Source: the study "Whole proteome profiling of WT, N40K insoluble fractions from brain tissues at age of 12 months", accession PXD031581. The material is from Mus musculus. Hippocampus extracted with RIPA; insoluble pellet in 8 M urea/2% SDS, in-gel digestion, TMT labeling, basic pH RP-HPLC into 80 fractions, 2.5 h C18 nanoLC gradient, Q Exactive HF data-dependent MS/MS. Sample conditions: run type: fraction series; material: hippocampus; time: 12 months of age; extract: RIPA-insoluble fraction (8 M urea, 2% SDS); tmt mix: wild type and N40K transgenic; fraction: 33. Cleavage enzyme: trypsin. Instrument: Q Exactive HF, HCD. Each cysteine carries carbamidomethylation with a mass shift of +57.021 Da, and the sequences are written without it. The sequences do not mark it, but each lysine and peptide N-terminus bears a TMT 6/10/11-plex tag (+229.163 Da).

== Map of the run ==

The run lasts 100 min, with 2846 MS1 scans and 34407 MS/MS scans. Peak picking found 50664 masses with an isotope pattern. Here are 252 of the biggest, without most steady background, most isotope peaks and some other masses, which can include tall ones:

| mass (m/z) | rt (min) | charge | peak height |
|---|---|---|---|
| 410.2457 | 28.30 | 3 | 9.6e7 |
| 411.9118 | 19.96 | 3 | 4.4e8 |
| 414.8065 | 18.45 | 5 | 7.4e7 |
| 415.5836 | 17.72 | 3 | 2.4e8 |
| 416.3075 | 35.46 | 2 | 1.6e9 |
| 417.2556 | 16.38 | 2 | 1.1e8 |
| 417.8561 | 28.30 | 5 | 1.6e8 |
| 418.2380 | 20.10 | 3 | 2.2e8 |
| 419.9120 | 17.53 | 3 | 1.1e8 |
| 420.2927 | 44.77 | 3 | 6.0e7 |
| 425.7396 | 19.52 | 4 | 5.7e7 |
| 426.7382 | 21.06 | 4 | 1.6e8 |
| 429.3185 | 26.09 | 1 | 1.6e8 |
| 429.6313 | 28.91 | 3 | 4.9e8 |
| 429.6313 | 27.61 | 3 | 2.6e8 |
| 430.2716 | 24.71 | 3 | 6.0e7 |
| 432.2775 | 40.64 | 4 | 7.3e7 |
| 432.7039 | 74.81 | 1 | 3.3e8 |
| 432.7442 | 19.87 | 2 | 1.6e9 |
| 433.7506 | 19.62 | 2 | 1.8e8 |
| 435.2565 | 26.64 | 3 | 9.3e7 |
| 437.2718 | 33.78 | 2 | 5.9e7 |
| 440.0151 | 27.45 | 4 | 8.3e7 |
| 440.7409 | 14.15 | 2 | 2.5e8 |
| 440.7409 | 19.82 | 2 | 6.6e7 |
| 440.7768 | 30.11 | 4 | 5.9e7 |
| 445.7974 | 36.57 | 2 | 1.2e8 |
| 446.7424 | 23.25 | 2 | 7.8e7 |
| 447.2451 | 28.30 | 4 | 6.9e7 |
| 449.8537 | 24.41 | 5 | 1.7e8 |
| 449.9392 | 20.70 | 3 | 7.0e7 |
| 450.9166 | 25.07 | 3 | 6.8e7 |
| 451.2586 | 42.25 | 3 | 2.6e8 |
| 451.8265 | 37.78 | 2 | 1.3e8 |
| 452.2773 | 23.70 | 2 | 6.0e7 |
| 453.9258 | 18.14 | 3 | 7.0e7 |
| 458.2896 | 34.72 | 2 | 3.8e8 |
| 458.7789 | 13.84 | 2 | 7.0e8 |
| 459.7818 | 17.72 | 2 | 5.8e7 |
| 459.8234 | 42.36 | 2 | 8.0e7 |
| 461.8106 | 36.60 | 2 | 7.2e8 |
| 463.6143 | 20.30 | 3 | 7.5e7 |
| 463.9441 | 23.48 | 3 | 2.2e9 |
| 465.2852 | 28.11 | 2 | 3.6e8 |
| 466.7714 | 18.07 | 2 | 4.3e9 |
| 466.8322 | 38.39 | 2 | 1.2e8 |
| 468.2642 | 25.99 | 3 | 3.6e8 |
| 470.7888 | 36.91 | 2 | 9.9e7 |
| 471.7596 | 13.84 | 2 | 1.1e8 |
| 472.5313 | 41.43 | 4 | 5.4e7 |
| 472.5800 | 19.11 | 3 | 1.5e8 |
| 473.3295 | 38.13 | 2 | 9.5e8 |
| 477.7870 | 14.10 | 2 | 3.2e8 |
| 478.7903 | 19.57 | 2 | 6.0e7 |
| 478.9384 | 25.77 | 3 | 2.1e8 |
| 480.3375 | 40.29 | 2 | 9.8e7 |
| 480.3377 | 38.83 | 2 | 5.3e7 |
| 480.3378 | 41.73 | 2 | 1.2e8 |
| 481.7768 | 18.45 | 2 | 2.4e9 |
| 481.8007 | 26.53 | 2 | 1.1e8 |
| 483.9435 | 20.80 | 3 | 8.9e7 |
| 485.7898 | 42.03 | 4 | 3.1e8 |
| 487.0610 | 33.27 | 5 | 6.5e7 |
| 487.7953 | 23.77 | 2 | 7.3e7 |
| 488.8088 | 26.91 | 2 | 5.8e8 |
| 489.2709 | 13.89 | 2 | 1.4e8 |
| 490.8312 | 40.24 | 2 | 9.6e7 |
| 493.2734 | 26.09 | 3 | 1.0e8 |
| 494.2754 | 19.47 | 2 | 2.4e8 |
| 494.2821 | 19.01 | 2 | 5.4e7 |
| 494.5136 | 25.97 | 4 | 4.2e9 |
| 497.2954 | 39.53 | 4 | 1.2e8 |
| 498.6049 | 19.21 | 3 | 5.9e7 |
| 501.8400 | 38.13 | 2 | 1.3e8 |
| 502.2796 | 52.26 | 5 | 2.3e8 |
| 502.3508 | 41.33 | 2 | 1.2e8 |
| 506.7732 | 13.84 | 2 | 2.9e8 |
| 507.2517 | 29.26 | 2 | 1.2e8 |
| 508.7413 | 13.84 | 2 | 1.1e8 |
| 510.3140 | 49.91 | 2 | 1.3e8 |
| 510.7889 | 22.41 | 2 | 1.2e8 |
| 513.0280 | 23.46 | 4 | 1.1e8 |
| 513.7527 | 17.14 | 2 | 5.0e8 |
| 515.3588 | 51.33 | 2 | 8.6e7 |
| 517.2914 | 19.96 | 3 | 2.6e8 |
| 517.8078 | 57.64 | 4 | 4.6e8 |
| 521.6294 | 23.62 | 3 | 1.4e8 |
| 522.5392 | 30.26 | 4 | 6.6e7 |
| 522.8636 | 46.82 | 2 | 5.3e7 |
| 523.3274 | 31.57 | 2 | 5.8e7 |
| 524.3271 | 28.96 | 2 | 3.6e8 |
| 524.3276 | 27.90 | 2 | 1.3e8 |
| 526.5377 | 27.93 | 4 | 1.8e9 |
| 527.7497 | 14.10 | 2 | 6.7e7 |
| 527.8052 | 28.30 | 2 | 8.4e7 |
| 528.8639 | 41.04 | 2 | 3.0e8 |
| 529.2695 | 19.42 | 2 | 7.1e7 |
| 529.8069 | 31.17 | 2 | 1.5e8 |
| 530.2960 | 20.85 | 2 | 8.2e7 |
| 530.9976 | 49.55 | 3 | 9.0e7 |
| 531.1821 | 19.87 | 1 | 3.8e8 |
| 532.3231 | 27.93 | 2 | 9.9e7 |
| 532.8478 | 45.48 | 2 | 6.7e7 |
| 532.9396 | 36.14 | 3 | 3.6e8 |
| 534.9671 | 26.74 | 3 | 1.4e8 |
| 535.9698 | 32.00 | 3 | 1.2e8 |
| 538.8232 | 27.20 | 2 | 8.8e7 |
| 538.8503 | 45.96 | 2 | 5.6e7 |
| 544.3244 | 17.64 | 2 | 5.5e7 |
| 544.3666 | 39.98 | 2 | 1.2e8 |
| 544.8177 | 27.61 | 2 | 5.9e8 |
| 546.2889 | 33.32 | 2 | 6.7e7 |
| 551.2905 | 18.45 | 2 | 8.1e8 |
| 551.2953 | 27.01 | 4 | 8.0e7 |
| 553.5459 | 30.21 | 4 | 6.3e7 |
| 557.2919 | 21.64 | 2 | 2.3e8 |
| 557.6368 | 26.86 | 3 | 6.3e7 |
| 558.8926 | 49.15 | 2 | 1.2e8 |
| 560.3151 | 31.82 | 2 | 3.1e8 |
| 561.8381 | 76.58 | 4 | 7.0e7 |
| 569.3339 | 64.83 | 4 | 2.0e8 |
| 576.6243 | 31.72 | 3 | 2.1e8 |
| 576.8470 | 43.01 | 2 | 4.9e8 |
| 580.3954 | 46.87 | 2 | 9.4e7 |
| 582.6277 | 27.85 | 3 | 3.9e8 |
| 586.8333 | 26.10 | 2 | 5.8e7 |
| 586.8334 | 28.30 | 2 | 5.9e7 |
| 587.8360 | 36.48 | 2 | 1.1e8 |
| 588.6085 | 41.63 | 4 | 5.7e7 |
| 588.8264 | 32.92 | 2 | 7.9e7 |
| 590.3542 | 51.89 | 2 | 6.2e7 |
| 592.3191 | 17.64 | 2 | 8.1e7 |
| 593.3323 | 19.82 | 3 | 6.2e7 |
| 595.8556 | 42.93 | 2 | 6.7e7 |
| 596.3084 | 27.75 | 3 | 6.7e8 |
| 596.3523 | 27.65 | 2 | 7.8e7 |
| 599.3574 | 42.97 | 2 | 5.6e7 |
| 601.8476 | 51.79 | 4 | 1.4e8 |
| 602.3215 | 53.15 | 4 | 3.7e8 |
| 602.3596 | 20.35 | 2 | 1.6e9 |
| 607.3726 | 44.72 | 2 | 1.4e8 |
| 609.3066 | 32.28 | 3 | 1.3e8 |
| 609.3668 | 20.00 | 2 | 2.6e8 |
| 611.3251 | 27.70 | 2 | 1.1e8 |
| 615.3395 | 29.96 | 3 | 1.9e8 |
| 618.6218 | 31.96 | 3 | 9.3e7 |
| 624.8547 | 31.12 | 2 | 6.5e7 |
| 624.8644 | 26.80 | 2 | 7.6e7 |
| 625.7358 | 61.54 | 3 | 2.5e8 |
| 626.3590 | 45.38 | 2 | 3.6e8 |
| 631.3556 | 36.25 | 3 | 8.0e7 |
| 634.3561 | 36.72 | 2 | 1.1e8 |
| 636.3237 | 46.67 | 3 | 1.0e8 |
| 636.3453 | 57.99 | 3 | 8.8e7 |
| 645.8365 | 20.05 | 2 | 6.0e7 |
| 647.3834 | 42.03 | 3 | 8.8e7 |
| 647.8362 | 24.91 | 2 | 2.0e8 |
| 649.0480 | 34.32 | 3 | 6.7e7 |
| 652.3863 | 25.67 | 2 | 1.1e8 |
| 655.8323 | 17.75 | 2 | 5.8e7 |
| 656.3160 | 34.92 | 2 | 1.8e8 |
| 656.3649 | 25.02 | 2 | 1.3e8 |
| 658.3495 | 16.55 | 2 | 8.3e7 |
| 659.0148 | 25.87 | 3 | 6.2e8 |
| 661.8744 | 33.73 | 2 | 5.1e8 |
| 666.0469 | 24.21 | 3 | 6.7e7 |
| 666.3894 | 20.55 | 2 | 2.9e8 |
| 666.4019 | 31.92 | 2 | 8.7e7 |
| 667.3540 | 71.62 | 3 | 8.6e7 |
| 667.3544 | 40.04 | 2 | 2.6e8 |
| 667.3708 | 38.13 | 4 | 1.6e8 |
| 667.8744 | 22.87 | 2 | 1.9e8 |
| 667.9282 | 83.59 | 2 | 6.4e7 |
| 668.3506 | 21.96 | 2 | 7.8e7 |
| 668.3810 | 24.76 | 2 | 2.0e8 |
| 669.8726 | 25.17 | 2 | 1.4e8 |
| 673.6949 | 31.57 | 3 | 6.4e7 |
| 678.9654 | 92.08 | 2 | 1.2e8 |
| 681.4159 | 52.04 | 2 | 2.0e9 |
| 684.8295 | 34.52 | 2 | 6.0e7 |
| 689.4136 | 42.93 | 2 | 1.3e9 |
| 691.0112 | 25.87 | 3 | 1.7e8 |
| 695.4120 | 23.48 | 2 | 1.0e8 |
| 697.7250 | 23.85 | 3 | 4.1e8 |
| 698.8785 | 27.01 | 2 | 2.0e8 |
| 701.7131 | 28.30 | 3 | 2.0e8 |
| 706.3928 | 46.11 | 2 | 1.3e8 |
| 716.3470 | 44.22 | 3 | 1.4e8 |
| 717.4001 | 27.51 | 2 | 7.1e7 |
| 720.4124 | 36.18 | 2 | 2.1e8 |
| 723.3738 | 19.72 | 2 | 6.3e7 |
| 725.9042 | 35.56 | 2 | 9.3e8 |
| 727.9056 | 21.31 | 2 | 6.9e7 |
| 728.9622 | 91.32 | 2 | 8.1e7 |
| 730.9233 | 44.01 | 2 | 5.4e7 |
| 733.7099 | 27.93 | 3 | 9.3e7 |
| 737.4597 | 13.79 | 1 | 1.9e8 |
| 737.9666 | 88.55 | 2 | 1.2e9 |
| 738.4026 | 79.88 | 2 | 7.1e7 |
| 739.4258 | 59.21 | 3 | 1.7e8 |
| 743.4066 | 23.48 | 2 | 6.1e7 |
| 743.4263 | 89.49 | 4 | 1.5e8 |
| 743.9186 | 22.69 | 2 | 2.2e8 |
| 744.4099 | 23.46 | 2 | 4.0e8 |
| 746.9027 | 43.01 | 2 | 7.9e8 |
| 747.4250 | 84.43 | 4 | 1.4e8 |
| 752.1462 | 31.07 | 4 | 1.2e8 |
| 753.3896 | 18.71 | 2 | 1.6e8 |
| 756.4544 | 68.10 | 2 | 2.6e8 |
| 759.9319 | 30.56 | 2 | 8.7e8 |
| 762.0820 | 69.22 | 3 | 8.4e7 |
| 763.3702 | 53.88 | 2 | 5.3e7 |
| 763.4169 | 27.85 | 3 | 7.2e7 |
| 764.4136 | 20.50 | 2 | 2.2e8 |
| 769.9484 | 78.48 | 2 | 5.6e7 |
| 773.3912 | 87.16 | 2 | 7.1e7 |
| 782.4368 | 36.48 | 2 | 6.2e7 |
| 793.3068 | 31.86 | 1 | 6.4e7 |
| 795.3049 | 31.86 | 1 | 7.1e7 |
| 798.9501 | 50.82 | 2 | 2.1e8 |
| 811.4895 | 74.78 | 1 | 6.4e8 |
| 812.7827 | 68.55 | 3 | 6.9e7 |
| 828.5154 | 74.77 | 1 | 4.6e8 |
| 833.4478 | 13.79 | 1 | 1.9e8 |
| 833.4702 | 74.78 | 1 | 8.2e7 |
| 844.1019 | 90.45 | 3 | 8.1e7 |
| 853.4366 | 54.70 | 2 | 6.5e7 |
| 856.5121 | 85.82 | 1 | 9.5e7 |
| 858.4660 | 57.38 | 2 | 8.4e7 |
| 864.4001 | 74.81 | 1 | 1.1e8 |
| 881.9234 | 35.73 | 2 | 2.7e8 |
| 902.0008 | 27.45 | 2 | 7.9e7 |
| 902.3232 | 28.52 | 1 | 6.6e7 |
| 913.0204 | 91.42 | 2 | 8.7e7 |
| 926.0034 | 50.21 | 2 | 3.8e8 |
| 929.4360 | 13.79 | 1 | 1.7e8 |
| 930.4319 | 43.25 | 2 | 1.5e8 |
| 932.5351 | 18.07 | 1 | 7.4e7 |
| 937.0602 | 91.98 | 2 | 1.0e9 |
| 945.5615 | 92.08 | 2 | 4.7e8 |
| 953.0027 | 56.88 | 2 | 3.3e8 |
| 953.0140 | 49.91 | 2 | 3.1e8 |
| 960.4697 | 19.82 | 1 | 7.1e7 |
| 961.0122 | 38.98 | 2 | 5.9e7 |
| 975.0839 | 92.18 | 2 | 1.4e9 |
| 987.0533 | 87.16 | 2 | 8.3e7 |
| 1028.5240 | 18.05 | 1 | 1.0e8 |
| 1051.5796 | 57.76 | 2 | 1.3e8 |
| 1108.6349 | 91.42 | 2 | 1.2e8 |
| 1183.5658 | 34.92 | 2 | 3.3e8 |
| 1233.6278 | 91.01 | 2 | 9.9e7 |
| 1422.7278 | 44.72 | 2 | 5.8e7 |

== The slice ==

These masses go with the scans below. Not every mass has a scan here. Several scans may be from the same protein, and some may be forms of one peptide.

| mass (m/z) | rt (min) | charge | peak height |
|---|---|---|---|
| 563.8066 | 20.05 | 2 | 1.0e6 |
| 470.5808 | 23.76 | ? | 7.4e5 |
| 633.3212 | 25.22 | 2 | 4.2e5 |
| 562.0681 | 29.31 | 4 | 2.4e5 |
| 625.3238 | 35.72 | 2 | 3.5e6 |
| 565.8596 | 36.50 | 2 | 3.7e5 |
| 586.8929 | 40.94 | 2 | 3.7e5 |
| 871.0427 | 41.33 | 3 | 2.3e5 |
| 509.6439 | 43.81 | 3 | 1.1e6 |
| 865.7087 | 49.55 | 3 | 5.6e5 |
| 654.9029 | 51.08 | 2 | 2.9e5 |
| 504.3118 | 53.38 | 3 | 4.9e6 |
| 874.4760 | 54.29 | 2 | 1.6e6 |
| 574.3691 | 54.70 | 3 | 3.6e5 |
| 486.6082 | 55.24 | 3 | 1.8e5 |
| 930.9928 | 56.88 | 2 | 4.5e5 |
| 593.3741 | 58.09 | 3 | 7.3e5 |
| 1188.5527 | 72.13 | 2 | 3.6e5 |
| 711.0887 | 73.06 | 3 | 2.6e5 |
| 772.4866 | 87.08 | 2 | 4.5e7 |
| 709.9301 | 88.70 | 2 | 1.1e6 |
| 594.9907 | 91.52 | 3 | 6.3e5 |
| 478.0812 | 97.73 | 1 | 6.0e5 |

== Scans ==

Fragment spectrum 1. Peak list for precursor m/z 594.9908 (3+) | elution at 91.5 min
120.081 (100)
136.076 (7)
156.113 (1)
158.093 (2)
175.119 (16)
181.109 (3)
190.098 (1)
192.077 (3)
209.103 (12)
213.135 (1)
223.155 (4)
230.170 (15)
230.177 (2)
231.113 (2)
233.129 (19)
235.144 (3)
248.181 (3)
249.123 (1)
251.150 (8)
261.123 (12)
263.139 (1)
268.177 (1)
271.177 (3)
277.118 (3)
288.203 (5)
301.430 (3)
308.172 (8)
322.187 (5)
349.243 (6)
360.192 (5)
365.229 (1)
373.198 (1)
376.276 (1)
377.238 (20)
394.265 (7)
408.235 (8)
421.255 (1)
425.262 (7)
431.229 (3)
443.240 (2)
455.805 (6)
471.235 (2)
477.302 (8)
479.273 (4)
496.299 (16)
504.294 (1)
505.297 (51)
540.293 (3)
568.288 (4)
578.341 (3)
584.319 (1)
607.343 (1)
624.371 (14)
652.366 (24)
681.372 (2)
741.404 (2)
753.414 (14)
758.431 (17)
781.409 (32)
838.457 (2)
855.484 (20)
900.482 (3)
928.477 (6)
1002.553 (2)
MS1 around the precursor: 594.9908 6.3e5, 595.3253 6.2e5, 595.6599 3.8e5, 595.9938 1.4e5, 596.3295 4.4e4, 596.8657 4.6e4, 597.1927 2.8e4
Peptide: FQFEFPYVAHLR
Estimated confidence: 0.99
Assignments: 120.08 (imm. F); 136.08 (imm. Y); 158.09 (y1-NH3); 175.12 (y1); 181.11 (internal AH-CO); 209.10 (internal AH); 213.14 (y3 2+); 223.16 (internal HL-CO); 230.17 (whole tag); 233.13 (internal PY-CO); 235.14 (internal YV-CO); 249.12 (internal FE-CO); 251.15 (internal HL); 261.12 (internal PY); 263.14 (internal YV); 271.18 (y2-NH3); 277.12 (internal FE); 288.20 (y2); 308.17 (internal VAH); 322.19 (internal AHL); 349.24 (a1); 360.19 (internal PYV); 377.24 (b1); 408.24 (y3-NH3); 421.26 (internal VAHL); 425.26 (y3); 431.23 (internal PYVA); 471.24 (internal YVAH); 477.30 (a2); 479.27 (y4-NH3); 496.30 (y4); 505.30 (b2); 568.29 (internal PYVAH); 578.34 (y5-NH3); 624.37 (a3); 652.37 (b3); 681.37 (internal PYVAHL); 741.40 (y6-NH3); 753.41 (a4); 758.43 (y6); 781.41 (b4); 838.46 (y7-NH3); 855.48 (y7); 900.48 (a5); 928.48 (b5); 1002.55 (y8)

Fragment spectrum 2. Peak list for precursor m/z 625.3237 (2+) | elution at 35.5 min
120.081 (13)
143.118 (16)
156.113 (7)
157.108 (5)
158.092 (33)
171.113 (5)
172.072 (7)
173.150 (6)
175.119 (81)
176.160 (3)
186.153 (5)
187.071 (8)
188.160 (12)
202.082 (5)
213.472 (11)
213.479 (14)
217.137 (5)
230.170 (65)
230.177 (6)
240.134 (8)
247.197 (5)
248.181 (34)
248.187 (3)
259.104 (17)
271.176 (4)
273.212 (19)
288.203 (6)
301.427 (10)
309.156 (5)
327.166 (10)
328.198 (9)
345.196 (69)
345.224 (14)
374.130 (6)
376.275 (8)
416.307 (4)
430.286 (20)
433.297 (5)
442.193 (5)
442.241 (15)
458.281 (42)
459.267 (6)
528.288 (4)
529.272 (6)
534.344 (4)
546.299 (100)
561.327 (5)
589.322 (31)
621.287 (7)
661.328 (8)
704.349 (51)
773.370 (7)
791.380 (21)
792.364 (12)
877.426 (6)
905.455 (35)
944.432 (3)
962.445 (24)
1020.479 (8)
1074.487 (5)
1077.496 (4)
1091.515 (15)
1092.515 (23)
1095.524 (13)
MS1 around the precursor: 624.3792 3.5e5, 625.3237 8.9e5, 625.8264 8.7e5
Peptide: DLMDSNGIR
Estimated confidence: 0.99
Assignments: 143.12 (internal GI-CO); 157.11 (y1-H2O); 158.09 (y1-NH3); 171.11 (internal GI); 172.07 (internal NG); 175.12 (y1); 202.08 (internal SN); 230.17 (whole tag); 259.10 (internal SNG); 271.18 (y2-NH3); 288.20 (y2); 328.20 (y3-NH3); 345.20 (b1); 345.22 (y3); 374.13 (internal DSNG); 430.29 (a2); 442.24 (y4-NH3); 458.28 (b2); 459.27 (y4); 528.29 (y5-H2O); 529.27 (y5-NH3); 546.30 (y5); 561.33 (a3); 589.32 (b3); 661.33 (y6); 704.35 (b4); 773.37 (b5-H2O); 791.38 (b5); 792.36 (y7); 905.46 (y8); 944.43 (b7-H2O); 962.45 (b7)

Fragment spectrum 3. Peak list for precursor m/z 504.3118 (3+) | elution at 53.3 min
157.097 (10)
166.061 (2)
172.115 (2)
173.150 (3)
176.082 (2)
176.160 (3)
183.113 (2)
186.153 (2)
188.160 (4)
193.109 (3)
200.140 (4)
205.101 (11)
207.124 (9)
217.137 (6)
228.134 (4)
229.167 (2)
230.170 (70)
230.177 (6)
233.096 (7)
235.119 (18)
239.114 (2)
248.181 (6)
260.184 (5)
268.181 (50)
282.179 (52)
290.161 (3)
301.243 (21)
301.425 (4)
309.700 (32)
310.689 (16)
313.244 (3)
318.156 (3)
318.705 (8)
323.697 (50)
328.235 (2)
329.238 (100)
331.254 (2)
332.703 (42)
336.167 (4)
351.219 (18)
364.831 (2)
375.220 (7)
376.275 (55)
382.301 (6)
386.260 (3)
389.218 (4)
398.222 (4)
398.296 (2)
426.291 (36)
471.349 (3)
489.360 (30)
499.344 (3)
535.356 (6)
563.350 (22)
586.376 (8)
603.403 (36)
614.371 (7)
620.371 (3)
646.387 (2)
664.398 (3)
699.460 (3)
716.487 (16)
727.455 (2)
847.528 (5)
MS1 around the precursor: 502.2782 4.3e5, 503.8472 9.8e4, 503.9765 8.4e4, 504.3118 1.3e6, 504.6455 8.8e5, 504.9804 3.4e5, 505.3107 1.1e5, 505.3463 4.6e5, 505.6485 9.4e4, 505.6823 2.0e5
Peptide: VPHTMLNLK
Estimated confidence: 0.99
Assignments: 200.14 (internal LN-CO); 205.10 (internal TM-CO); 207.12 (internal PH-CO); 228.13 (internal LN); 230.17 (whole tag); 233.10 (internal TM); 235.12 (internal PH); 239.11 (internal HT); 282.18 (b3 2+); 301.24 (a1); 318.16 (internal PHT-H2O); 323.70 (b4-H2O 2+); 329.24 (b1); 332.70 (b4 2+); 336.17 (internal PHT); 376.28 (y1); 389.22 (b5-H2O 2+); 398.22 (b5 2+); 398.30 (a2); 426.29 (b2); 471.35 (y2-H2O); 489.36 (y2); 535.36 (a3); 563.35 (b3); 586.38 (y3-NH3); 603.40 (y3); 646.39 (b4-H2O); 664.40 (b4); 699.46 (y4-NH3); 716.49 (y4); 847.53 (y5)

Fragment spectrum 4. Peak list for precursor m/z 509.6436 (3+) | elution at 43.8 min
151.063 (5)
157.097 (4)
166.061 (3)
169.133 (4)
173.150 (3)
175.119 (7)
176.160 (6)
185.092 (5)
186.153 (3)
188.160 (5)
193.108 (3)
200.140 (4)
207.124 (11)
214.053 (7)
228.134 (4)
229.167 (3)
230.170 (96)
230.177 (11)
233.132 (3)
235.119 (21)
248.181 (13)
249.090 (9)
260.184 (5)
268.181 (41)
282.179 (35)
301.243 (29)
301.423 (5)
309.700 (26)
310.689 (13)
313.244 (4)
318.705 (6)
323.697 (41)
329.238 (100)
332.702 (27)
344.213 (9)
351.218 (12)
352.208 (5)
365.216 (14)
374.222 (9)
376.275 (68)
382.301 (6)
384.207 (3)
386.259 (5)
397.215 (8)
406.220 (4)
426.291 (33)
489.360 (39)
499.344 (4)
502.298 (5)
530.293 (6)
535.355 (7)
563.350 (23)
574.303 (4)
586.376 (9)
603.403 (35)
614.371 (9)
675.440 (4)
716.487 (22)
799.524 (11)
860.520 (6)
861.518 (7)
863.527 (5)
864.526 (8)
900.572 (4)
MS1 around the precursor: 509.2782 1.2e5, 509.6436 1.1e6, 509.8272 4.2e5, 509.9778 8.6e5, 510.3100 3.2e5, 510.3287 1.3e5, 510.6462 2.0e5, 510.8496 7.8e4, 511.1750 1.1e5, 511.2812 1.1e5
Relative to scan 3, the neutral mass is about 16.00 Da heavier. Recurring here: scan 3's b2, b3, b3 2+, b4 2+, y1, y2, y3 and y4. Moved by the same mass, divided by the ion's charge: scan 3's b5 2+ to 406.22, y5 to 863.53.
Peptide: VPHTM[Oxidation]LNLK
Estimated confidence: 0.99
Assignments: 200.14 (internal LN-CO); 207.12 (internal PH-CO); 228.13 (internal LN); 230.17 (whole tag); 235.12 (internal PH); 249.09 (internal TM[Oxidation]); 282.18 (b3 2+); 301.24 (a1); 323.70 (b4-H2O 2+); 329.24 (b1); 332.70 (b4 2+); 376.28 (y1); 397.22 (b5-H2O 2+); 406.22 (b5 2+); 426.29 (b2); 489.36 (y2); 535.36 (a3); 563.35 (b3); 586.38 (y3-NH3); 603.40 (y3); 716.49 (y4); 799.52 (y5-CH4SO); 860.52 (b6-CH4SO); 863.53 (y5); 900.57 (y6-CH4SO)

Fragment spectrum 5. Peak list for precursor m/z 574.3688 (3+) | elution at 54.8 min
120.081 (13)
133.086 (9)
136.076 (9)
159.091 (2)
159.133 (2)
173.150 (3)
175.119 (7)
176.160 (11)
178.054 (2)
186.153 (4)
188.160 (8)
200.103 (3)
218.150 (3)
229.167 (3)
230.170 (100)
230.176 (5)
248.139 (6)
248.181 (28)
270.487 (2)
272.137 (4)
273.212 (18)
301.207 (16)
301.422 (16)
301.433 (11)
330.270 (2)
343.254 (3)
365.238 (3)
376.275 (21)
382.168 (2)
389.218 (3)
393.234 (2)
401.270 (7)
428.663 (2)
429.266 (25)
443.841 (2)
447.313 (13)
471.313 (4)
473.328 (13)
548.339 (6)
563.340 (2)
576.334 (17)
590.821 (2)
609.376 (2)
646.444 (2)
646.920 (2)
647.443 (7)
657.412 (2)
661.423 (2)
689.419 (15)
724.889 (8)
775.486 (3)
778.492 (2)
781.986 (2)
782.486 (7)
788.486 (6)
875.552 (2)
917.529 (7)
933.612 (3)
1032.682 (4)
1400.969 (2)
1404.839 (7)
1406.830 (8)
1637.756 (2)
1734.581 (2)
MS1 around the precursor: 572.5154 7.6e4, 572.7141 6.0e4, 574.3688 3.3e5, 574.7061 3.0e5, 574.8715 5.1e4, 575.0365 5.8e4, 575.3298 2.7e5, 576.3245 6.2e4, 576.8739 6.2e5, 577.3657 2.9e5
Peptide: AQFLVEKAK
Estimated confidence: 0.99
Assignments: 120.08 (imm. F); 230.17 (whole tag); 273.21 (a1); 301.21 (b1); 376.28 (y1); 389.22 (internal QFL); 401.27 (a2); 429.27 (b2); 447.31 (y2); 548.34 (a3); 576.33 (b3); 646.92 (y7 2+); 657.41 (internal VEKA); 661.42 (a4); 689.42 (b4); 788.49 (b5); 917.53 (b6); 933.61 (y4); 1032.68 (y5)

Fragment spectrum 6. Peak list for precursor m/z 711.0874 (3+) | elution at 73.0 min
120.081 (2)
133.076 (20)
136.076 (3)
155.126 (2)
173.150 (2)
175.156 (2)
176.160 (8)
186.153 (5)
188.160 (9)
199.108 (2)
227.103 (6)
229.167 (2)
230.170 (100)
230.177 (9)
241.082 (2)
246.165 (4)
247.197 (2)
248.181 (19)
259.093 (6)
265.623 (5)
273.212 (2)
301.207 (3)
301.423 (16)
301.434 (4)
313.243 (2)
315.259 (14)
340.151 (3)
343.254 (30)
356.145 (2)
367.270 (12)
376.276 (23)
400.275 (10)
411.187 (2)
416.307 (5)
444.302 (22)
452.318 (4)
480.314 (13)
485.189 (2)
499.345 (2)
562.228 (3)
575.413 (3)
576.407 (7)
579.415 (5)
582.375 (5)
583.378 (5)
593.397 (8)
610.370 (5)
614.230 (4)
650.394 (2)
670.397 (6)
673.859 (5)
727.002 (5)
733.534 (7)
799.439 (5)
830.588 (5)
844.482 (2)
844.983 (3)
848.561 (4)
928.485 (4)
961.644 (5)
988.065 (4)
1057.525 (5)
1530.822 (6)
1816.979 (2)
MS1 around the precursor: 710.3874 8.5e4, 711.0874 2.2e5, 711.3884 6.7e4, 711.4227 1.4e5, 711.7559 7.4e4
Peptide: LTPEEEEILN[Deamidated]KK
Estimated confidence: 0.99
Assignments: 230.17 (whole tag); 315.26 (a1); 343.25 (b1); 356.15 (internal PEE); 367.27 (y2 2+); 376.28 (y1); 416.31 (a2); 444.30 (b2); 485.19 (internal PEEE); 614.23 (internal PEEEE); 670.40 (b4); 733.53 (y2); 799.44 (b5); 844.48 (y10 2+); 844.98 (y10 2+ M+1); 848.56 (y3); 928.49 (b6); 961.64 (y4); 1057.53 (b7)

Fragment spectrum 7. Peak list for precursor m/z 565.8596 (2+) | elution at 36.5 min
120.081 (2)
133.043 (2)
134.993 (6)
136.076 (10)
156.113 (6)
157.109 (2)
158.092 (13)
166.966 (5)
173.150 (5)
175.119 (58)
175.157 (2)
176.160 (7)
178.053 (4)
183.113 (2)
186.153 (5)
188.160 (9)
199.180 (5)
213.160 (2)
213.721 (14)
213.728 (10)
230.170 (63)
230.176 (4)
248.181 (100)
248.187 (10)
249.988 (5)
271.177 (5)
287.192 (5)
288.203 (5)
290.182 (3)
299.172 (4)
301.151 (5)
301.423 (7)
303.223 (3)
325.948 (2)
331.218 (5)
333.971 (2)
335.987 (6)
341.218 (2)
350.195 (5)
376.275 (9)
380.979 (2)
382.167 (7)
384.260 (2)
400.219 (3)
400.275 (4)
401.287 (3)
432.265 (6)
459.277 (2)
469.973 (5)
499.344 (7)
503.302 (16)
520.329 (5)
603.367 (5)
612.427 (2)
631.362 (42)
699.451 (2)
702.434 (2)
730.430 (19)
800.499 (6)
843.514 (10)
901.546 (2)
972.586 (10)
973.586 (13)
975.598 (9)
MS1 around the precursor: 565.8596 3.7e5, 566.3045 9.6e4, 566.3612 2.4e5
Peptide: TTAQVLIR
Estimated confidence: 0.99
Assignments: 157.11 (y1-H2O); 158.09 (y1-NH3); 175.12 (y1); 230.17 (whole tag); 271.18 (y2-NH3); 288.20 (y2); 299.17 (internal AQV); 301.15 (internal TAQ); 303.22 (a1); 331.22 (b1); 341.22 (internal QVL); 384.26 (y3-NH3); 400.22 (internal TAQV); 401.29 (y3); 432.27 (b2); 503.30 (b3); 603.37 (a4); 631.36 (b4); 699.45 (y6); 702.43 (a5); 730.43 (b5); 800.50 (y7); 843.51 (b6)

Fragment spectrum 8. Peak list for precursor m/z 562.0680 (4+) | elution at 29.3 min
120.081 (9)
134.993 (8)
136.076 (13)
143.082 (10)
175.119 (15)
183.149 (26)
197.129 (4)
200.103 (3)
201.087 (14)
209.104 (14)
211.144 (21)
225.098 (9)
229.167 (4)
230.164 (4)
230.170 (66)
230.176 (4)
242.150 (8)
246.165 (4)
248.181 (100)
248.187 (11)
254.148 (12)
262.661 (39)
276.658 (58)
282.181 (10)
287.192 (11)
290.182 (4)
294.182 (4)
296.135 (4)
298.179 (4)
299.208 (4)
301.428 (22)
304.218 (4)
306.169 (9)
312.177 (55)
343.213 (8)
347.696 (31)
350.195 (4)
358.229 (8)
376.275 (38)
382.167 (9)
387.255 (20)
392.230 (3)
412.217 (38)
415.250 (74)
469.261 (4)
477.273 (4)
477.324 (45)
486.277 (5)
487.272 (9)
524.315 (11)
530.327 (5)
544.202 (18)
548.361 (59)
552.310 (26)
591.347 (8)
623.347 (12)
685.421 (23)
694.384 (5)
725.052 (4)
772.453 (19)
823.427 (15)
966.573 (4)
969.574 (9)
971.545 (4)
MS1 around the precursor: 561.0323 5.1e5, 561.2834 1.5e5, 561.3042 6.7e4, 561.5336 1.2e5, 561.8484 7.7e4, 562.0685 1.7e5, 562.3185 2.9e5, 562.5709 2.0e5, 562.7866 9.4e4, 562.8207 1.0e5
Peptide: GQHAAEIQPLAQSHATK
Estimated confidence: 0.99
Assignments: 143.08 (internal AA); 183.15 (internal PL-CO); 200.10 (internal AQ); 201.09 (internal AE); 209.10 (internal HA); 211.14 (internal PL); 225.10 (internal SH); 230.17 (whole tag); 242.15 (internal IQ); 276.66 (b3 2+); 282.18 (internal PLA); 287.19 (b1); 296.14 (internal SHA); 312.18 (b4 2+); 343.21 (y4 2+); 347.70 (b5 2+); 376.28 (y1); 387.26 (a2); 412.22 (b6 2+); 415.25 (b2); 477.27 (y7-H2O 2+); 477.32 (y2); 486.28 (y7 2+); 524.32 (a3); 548.36 (y3); 552.31 (b3); 591.35 (y9 2+); 623.35 (b4); 685.42 (y4); 694.38 (b5); 772.45 (y5); 823.43 (b6); 971.55 (y7)

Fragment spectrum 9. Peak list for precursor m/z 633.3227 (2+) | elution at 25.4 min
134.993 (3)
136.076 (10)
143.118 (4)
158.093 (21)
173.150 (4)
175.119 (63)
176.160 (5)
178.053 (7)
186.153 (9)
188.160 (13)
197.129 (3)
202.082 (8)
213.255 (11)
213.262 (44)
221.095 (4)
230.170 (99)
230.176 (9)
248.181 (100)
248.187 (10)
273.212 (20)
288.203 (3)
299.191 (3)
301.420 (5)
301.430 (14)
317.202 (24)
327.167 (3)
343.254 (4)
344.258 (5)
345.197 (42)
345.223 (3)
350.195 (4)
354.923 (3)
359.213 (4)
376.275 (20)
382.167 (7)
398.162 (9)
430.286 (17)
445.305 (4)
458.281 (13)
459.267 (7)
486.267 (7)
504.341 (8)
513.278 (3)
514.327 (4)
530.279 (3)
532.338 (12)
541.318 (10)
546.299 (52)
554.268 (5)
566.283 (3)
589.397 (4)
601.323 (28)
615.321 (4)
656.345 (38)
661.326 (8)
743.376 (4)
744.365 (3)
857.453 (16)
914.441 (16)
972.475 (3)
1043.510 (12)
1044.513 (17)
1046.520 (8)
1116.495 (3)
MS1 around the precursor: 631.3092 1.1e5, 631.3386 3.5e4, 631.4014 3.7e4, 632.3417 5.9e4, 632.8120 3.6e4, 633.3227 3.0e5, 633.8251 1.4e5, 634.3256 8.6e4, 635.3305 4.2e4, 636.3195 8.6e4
Relative to scan 2, the neutral mass is about 16.00 Da heavier. Shared peaks include scan 2's b1, b2, y1, y2, y3, y4, y5 and y6.
Peptide: DLM[Oxidation]DSNGIR
Estimated confidence: 0.99
Assignments: 158.09 (y1-NH3); 175.12 (y1); 230.17 (whole tag); 288.20 (y2); 317.20 (a1); 345.20 (b1); 345.22 (y3); 430.29 (a2); 458.28 (b2); 459.27 (y4); 541.32 (b3-CH4SO); 546.30 (y5); 601.32 (parent-CH4SO 2+); 656.35 (b4-CH4SO); 661.33 (y6); 743.38 (b5-CH4SO); 744.37 (y7-CH4SO); 857.45 (y8-CH4SO); 914.44 (b7-CH4SO)

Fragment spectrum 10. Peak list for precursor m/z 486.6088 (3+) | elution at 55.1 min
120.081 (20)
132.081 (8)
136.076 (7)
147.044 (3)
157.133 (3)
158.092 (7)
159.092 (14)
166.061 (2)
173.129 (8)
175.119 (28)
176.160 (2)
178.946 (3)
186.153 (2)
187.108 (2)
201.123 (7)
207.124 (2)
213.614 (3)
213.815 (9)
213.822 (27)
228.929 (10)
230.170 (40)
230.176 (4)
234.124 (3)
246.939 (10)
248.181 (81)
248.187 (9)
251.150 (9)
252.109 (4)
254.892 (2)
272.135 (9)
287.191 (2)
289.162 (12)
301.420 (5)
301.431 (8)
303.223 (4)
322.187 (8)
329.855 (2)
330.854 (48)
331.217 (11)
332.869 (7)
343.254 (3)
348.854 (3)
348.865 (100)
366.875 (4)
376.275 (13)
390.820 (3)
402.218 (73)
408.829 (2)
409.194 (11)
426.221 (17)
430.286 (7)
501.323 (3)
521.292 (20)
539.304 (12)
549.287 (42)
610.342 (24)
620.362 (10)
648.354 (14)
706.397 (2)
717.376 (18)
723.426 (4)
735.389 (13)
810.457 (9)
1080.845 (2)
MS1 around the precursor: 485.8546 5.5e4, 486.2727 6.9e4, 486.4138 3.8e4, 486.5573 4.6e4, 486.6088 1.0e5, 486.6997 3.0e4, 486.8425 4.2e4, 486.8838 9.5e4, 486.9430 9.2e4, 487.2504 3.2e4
Peptide: GDFVSLALHNR
Estimated confidence: 0.99
Assignments: 120.08 (imm. F); 158.09 (y1-NH3); 175.12 (y1); 213.61 (y3 2+); 230.17 (whole tag); 272.14 (y2-NH3); 287.19 (b1); 289.16 (y2); 322.19 (internal ALH); 402.22 (b2); 409.19 (y3-NH3); 426.22 (y3); 521.29 (a3); 539.30 (y4); 549.29 (b3); 610.34 (y5); 620.36 (a4); 648.35 (b4); 706.40 (y6-NH3); 717.38 (b5-H2O); 723.43 (y6); 735.39 (b5); 810.46 (y7)

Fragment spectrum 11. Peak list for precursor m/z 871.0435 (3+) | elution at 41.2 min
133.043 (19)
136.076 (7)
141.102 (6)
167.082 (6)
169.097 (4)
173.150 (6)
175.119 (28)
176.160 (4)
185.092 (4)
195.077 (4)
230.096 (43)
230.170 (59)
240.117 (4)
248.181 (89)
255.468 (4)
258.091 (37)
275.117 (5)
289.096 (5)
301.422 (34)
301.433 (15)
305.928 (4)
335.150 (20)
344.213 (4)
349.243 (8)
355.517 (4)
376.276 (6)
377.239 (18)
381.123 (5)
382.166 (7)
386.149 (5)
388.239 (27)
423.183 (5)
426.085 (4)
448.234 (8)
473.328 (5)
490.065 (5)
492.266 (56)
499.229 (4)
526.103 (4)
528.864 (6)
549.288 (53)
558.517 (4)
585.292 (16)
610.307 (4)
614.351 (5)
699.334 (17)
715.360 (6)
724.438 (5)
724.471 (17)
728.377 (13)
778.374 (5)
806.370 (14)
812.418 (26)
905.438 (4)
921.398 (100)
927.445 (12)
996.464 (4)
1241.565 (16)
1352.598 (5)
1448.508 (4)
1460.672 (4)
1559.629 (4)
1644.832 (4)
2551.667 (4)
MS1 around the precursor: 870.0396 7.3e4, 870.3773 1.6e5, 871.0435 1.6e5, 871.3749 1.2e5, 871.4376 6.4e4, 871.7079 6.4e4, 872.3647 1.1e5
Peptide: FDGPCDPCQGSM[Oxidation]SDLNHICR
Estimated confidence: 0.99
Assignments: 133.04 (imm. C(cam)); 175.12 (y1); 230.10 (internal PC-CO); 230.17 (whole tag); 258.09 (internal PC); 289.10 (internal CQ); 335.15 (y2); 349.24 (a1); 377.24 (b1); 386.15 (internal PCQ); 448.23 (y3); 492.27 (b2); 499.23 (y8-NH3 2+); 549.29 (b3); 585.29 (y4); 699.33 (y5); 778.37 (a5); 806.37 (b5); 812.42 (y6); 921.40 (b6); 927.45 (y7); 996.46 (y8-H2O); 1241.57 (y11-CH4SO)

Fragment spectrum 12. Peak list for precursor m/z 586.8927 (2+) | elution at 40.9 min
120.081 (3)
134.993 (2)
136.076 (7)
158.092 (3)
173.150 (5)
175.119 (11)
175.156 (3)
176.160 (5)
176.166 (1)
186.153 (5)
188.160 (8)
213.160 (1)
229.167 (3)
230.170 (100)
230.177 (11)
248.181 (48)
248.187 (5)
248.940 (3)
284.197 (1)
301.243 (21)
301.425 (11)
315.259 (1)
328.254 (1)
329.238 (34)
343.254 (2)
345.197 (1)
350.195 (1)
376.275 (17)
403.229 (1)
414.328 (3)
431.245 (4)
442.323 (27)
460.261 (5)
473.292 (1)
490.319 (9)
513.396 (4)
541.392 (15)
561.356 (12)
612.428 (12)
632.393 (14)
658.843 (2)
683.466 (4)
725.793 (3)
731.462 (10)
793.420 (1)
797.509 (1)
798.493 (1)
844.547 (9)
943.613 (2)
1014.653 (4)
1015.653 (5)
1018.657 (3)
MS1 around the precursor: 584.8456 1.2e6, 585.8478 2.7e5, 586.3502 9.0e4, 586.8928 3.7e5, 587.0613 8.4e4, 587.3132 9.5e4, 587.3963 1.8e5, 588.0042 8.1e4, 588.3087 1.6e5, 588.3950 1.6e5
Peptide: VLVAANK
Estimated confidence: 0.99
Assignments: 213.16 (internal LV); 230.17 (whole tag); 284.20 (internal LVA); 301.24 (a1); 329.24 (b1); 376.28 (y1); 414.33 (a2); 442.32 (b2); 473.29 (y2-NH3); 490.32 (y2); 513.40 (a3); 541.39 (b3); 561.36 (y3); 612.43 (b4); 632.39 (y4); 683.47 (b5); 731.46 (y5); 797.51 (b6); 844.55 (y6)

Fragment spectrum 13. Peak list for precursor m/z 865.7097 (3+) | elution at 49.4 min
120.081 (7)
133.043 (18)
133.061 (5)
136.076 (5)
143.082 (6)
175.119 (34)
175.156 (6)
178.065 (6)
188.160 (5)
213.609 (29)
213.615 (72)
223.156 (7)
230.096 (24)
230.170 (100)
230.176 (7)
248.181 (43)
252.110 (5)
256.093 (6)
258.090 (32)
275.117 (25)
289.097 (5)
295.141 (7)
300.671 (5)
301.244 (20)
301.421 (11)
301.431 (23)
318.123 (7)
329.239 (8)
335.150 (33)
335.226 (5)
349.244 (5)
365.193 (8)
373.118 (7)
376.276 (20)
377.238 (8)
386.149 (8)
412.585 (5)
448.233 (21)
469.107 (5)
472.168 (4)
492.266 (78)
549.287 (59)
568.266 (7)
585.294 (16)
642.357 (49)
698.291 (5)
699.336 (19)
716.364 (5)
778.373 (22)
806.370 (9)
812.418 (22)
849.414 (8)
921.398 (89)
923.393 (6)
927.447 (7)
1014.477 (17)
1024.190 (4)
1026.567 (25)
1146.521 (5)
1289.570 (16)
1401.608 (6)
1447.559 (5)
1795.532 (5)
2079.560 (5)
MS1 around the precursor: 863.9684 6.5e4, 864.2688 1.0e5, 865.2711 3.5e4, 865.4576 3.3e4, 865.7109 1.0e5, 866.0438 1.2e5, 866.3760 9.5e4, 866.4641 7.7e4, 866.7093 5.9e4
Relative to scan 11, the neutral mass is about 16.00 Da lighter. The peaks in common include scan 11's b6, y1, y2, y3, y4, y5, y6 and y7.
Peptide: FDGPCDPCQGSMSDLNHICR
Estimated confidence: 0.99
Assignments: 120.08 (imm. F); 133.04 (imm. C(cam)); 175.12 (y1); 230.17 (whole tag); 318.12 (y2-NH3); 335.15 (y2); 349.24 (a1); 365.19 (internal LNH); 373.12 (internal PCD); 377.24 (b1); 386.15 (internal PCQ); 448.23 (y3); 492.27 (b2); 549.29 (b3); 568.27 (y4-NH3); 585.29 (y4); 699.34 (y5); 778.37 (a5); 806.37 (b5); 812.42 (y6); 921.40 (b6); 927.45 (y7); 1014.48 (y8); 1289.57 (y11)

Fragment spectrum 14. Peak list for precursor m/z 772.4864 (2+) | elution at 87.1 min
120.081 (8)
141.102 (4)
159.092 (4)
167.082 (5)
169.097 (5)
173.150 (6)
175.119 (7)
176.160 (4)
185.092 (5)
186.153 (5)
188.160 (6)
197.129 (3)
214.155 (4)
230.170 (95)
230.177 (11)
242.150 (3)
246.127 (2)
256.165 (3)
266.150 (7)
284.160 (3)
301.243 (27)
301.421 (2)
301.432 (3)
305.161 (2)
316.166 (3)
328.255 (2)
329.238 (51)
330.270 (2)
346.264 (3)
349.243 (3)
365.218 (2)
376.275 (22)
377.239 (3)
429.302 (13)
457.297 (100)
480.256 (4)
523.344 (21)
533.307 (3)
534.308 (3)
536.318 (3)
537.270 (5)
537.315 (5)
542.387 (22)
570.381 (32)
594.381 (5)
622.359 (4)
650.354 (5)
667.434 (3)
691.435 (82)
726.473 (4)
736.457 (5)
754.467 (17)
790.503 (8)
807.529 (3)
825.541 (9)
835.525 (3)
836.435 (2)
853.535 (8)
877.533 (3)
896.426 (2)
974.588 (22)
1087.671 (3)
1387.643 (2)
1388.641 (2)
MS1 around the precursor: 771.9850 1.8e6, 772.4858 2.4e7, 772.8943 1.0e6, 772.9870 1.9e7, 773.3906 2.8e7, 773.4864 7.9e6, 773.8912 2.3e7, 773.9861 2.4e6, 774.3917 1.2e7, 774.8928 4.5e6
Peptide: VQLPSVPAFK
Estimated confidence: 0.99
Assignments: 120.08 (imm. F); 141.10 (internal PA-CO); 167.08 (internal PS-H2O); 169.10 (internal PA); 185.09 (internal PS); 197.13 (internal VP); 214.16 (internal QL-CO); 230.17 (whole tag); 242.15 (internal QL); 266.15 (internal PSV-H2O); 284.16 (internal PSV); 301.24 (a1); 316.17 (internal PAF); 329.24 (b1); 376.28 (y1); 429.30 (a2); 457.30 (b2); 523.34 (y2); 542.39 (a3); 570.38 (b3); 594.38 (y3); 667.43 (b4); 691.44 (y4); 726.47 (a5); 736.46 (b5-H2O); 754.47 (b5); 790.50 (y5); 825.54 (a6); 835.53 (b6-H2O); 853.54 (b6); 877.53 (y6); 974.59 (y7); 1087.67 (y8)
Likely interfering peptide: FCIWTESAFR (2+, m/z 773.39): 175.12 (y1); 480.26 (y4); 537.27 (b2); 650.35 (b3); 836.44 (b4); 896.43 (y7)

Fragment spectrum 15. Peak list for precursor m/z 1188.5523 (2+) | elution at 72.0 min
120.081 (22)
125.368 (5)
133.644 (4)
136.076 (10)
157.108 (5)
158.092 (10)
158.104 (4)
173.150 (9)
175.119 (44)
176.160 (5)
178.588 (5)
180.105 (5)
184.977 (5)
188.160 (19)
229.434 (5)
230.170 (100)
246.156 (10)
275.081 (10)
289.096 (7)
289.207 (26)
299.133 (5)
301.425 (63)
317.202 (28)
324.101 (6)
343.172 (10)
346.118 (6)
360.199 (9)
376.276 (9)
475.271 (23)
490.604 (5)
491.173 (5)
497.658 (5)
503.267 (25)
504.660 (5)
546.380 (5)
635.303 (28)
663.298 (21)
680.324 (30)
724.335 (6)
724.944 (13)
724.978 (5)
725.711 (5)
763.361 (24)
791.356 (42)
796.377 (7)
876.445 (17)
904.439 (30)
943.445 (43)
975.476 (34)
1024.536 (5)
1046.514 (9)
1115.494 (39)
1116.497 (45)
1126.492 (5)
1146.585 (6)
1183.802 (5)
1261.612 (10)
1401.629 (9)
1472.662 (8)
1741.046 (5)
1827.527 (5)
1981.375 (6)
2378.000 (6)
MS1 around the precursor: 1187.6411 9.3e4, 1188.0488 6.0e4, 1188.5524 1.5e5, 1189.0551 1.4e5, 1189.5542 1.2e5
Peptide: SGECQLAAVDGDFLYCNAR via the M+1 peak
Estimated confidence: 0.99
Assignments: 120.08 (imm. F); 136.08 (imm. Y); 157.11 (y1-H2O); 158.09 (y1-NH3); 175.12 (y1); 230.17 (whole tag); 246.16 (y2); 275.08 (internal CN); 289.10 (internal CQ); 289.21 (a1); 317.20 (b1); 324.10 (internal YC); 343.17 (y3-NH3); 346.12 (internal CNA); 360.20 (y3); 475.27 (a3); 503.27 (b3); 635.30 (a4); 663.30 (b4); 763.36 (a5); 791.36 (b5); 796.38 (y6); 876.45 (a6); 904.44 (b6); 943.45 (y7); 975.48 (b7); 1046.51 (b8); 1115.49 (y9); 1116.50 (y9 M+1)

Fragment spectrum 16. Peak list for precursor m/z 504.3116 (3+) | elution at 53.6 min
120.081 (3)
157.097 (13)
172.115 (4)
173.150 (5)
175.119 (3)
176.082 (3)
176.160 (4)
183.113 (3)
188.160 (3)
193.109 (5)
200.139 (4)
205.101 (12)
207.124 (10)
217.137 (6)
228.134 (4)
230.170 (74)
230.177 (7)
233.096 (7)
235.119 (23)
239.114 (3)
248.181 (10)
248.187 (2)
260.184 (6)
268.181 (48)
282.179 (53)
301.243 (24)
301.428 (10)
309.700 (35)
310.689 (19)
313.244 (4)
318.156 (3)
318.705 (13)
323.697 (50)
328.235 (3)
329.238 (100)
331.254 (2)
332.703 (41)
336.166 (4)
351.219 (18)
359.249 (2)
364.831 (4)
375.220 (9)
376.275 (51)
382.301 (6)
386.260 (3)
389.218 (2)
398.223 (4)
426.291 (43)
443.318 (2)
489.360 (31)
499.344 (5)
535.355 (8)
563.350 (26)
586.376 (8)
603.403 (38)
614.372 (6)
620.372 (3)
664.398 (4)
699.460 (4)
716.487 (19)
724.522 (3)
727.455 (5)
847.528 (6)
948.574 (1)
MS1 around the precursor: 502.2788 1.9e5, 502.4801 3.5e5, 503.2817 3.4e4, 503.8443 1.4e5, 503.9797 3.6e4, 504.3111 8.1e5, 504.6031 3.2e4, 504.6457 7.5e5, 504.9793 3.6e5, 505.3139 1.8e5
Same precursor as scan 3 and at about the same time. Shared peaks include that scan's b4, b4 2+, b5 2+, y1, y2, y3, y4 and y5.
Peptide: VPHTMLNLK
Estimated confidence: 0.99
Assignments: 200.14 (internal LN-CO); 205.10 (internal TM-CO); 207.12 (internal PH-CO); 228.13 (internal LN); 230.17 (whole tag); 233.10 (internal TM); 235.12 (internal PH); 239.11 (internal HT); 282.18 (b3 2+); 301.24 (a1); 318.16 (internal PHT-H2O); 323.70 (b4-H2O 2+); 329.24 (b1); 332.70 (b4 2+); 336.17 (internal PHT); 359.25 (y1-NH3); 376.28 (y1); 389.22 (b5-H2O 2+); 398.22 (b5 2+); 426.29 (b2); 489.36 (y2); 535.36 (a3); 563.35 (b3); 586.38 (y3-NH3); 603.40 (y3); 664.40 (b4); 699.46 (y4-NH3); 716.49 (y4); 847.53 (y5); 948.57 (y6)

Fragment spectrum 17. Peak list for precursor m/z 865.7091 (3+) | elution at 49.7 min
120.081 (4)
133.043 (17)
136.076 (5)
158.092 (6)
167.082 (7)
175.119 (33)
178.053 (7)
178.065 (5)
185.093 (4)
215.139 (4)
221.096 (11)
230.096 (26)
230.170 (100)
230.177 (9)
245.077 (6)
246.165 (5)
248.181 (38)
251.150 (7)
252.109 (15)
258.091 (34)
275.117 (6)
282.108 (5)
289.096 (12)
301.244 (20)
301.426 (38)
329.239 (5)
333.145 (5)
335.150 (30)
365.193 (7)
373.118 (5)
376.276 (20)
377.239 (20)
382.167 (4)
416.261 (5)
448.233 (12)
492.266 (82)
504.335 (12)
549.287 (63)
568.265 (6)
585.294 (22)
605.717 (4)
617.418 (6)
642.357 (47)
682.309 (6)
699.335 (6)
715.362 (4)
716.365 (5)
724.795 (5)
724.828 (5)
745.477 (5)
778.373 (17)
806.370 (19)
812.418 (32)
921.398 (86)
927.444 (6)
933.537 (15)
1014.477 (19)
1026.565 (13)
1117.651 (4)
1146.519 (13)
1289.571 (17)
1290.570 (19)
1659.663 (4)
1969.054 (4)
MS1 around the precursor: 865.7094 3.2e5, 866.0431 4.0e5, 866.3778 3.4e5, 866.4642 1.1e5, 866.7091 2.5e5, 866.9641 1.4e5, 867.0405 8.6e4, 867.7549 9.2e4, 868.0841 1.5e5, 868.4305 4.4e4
The same precursor as scan 13 and at about the same time. Recurring here: that scan's y2, y3, y4, y5, y6, y7, y8 and y11.
Peptide: FDGPCDPCQGSMSDLNHICR
Estimated confidence: 0.99
Assignments: 120.08 (imm. F); 133.04 (imm. C(cam)); 158.09 (y1-NH3); 175.12 (y1); 230.10 (internal PC-CO); 230.17 (whole tag); 251.15 (internal HI); 252.11 (internal NH); 258.09 (internal PC); 289.10 (internal CQ); 335.15 (y2); 365.19 (internal LNH); 373.12 (internal PCD); 377.24 (b1); 448.23 (y3); 492.27 (b2); 549.29 (b3); 568.27 (y4-NH3); 585.29 (y4); 682.31 (y5-NH3); 699.34 (y5); 778.37 (a5); 806.37 (b5); 812.42 (y6); 921.40 (b6); 927.44 (y7); 1014.48 (y8); 1289.57 (y11); 1290.57 (y11 M+1)

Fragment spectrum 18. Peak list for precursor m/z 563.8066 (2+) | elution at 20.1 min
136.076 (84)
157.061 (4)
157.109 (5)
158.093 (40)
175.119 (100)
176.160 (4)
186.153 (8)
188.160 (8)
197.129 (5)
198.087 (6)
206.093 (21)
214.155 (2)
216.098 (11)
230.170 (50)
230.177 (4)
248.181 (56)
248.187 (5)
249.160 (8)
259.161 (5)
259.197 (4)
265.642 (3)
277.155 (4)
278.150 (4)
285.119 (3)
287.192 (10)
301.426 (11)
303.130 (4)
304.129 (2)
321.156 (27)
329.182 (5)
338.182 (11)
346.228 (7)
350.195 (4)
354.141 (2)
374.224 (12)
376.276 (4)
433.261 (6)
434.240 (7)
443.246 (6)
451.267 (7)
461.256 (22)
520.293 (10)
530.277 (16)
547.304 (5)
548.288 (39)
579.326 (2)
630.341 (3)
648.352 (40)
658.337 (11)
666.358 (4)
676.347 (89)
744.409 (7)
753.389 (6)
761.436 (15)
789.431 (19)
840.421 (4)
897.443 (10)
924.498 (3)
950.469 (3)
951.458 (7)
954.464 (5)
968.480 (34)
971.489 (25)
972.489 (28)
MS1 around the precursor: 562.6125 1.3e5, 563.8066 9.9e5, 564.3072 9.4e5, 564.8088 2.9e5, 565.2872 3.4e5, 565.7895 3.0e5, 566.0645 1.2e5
Peptide: GSSSQLYR
Estimated confidence: 0.99
Assignments: 136.08 (imm. Y); 157.11 (y1-H2O); 158.09 (y1-NH3); 175.12 (y1); 198.09 (internal SQ-H2O); 216.10 (internal SQ); 230.17 (whole tag); 249.16 (internal LY-CO); 259.20 (a1); 277.16 (internal LY); 285.12 (internal SSQ-H2O); 287.19 (b1); 303.13 (internal SSQ); 321.16 (y2-NH3); 329.18 (internal SQL); 338.18 (y2); 346.23 (a2); 374.22 (b2); 433.26 (a3); 434.24 (y3-NH3); 443.25 (b3-H2O); 451.27 (y3); 461.26 (b3); 520.29 (a4); 530.28 (b4-H2O); 548.29 (b4); 579.33 (y4); 648.35 (y5-H2O); 658.34 (b5-H2O); 666.36 (y5); 676.35 (b5); 753.39 (y6); 761.44 (a6); 789.43 (b6); 840.42 (y7)

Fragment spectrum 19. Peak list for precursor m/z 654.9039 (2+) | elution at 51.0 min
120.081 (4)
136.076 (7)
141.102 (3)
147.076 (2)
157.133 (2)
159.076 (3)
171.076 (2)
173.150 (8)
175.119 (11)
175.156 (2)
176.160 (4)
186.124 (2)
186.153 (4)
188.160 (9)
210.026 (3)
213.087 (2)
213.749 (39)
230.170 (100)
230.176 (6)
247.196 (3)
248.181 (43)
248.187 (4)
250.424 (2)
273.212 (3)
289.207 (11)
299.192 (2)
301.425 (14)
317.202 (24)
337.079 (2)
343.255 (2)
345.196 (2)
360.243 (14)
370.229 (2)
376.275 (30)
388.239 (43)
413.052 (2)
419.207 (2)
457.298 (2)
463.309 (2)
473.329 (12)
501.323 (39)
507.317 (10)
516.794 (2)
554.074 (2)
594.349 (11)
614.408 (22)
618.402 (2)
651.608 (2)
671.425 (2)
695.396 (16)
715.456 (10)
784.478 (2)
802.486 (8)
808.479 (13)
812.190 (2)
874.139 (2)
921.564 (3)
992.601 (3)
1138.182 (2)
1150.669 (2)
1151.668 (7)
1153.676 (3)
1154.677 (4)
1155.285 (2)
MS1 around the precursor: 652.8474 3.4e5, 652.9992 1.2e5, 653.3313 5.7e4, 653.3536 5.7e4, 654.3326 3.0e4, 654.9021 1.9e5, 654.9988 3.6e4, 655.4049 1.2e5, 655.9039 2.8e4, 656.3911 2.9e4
Peptide: SAILTSMK
Estimated confidence: 0.99
Assignments: 230.17 (whole tag); 289.21 (a1); 317.20 (b1); 360.24 (a2); 370.23 (b2-H2O); 376.28 (y1); 388.24 (b2); 473.33 (a3); 501.32 (b3); 507.32 (y2); 594.35 (y3); 614.41 (b4); 695.40 (y4); 715.46 (b5); 784.48 (b6-H2O); 802.49 (b6); 808.48 (y5); 921.56 (y6); 992.60 (y7)

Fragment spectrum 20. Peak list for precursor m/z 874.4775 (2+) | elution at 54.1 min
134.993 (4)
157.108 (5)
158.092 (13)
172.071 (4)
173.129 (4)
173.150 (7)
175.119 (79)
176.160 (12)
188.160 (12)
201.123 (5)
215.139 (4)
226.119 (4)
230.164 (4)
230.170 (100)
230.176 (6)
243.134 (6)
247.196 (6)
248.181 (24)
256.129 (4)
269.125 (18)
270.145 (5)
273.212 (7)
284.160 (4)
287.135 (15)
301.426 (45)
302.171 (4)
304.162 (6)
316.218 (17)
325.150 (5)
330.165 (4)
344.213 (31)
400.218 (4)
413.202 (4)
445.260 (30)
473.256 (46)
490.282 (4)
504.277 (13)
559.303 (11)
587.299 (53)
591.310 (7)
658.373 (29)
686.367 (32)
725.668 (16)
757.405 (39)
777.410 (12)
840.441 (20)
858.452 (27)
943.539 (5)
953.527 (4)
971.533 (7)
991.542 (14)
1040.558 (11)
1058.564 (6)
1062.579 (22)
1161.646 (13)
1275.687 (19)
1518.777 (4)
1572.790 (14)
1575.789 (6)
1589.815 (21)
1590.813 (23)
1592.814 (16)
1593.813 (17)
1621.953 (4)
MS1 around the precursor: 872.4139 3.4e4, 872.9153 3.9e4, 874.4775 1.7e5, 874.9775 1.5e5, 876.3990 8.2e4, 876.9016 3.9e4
Peptide: NENVATLSVSSLER
Estimated confidence: 0.99
Assignments: 157.11 (y1-H2O); 158.09 (y1-NH3); 173.13 (internal LS-CO); 175.12 (y1); 201.12 (internal LS); 215.14 (internal TL); 230.17 (whole tag); 243.13 (internal LE); 284.16 (internal TLS-H2O); 287.14 (y2-NH3); 302.17 (internal TLS); 304.16 (y2); 316.22 (a1); 330.17 (internal SLE); 344.21 (b1); 400.22 (y3-NH3); 445.26 (a2); 473.26 (b2); 504.28 (y4); 559.30 (a3); 587.30 (b3); 591.31 (y5); 658.37 (a4); 686.37 (b4); 757.41 (b5); 777.41 (y7); 840.44 (b6-H2O); 858.45 (b6); 943.54 (a7); 953.53 (b7-H2O); 971.53 (b7); 991.54 (y9); 1040.56 (b8-H2O); 1058.56 (b8); 1062.58 (y10); 1161.65 (y11); 1275.69 (y12)

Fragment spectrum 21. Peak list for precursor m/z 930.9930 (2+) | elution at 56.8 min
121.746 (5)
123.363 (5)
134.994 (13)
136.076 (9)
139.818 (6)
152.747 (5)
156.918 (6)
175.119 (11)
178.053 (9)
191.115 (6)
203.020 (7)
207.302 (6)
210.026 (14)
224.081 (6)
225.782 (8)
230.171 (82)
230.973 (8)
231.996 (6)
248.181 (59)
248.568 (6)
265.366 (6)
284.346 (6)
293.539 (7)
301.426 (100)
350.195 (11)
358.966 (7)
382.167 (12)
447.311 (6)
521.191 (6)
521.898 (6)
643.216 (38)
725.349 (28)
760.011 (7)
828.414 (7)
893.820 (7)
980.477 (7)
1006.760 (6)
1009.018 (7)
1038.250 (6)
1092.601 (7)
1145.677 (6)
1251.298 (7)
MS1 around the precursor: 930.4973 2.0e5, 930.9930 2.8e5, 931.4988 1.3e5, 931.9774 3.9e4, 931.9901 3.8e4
Peptide: none found

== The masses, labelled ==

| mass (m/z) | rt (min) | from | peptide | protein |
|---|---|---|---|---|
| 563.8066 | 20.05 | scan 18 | GSSSQLYR | Heatr5b |
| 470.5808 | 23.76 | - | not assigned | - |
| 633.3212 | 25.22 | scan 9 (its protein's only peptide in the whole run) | DLM[Oxidation]DSNGIR | Dnajc13 (rests on one peptide) |
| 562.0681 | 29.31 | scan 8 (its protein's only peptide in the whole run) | GQHAAEIQPLAQSHATK | Mb (rests on one peptide) |
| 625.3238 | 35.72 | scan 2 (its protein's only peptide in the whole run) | DLMDSNGIR | Dnajc13 (rests on one peptide) |
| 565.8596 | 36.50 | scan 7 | TTAQVLIR | Akr1b1 |
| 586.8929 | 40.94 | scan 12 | VLVAANK | Heatr5b (or a close relative) |
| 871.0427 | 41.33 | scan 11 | FDGPCDPCQGSM[Oxidation]SDLNHICR | Agrn |
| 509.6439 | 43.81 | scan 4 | VPHTM[Oxidation]LNLK | Agrn |
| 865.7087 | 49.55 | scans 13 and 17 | FDGPCDPCQGSMSDLNHICR | Agrn |
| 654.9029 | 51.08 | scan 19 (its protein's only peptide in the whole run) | SAILTSMK | Smg1 (rests on one peptide) |
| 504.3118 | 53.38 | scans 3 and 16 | VPHTMLNLK | Agrn |
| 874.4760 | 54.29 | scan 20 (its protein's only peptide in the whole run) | NENVATLSVSSLER | Adgrb1 (rests on one peptide) |
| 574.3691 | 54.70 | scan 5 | AQFLVEKAK | Phb2 |
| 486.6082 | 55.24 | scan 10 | GDFVSLALHNR | Agrn |
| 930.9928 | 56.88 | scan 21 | not assigned | - |
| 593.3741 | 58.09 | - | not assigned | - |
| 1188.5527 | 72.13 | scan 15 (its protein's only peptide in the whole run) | SGECQLAAVDGDFLYCNAR via the M+1 peak | Neu4 (rests on one peptide) |
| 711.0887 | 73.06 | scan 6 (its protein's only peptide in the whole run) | LTPEEEEILN[Deamidated]KK | Rps8 (rests on one peptide) |
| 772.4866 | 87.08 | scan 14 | VQLPSVPAFK | Agrn |
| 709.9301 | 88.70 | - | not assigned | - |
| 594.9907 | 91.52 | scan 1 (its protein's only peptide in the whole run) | FQFEFPYVAHLR | Prdm8 (rests on one peptide) |
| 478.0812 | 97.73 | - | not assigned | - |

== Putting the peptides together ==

- Scans 3, 4, 10, 11, 13, 14, 16 and 17: 4 peptides of Agrin (Agrn, A2ASQ1). These scans cover residues 208-227, 1251-1260, 1570-1580 and 1638-1646 of its 1950 residues.
- Scans 12 and 18: 2 peptides of HEAT repeat-containing protein 5B (Heatr5b, Q8C547). These scans cover residues 36-42 and 1404-1411 of its 2070 residues. 1 of the peptides could also come from a close relative.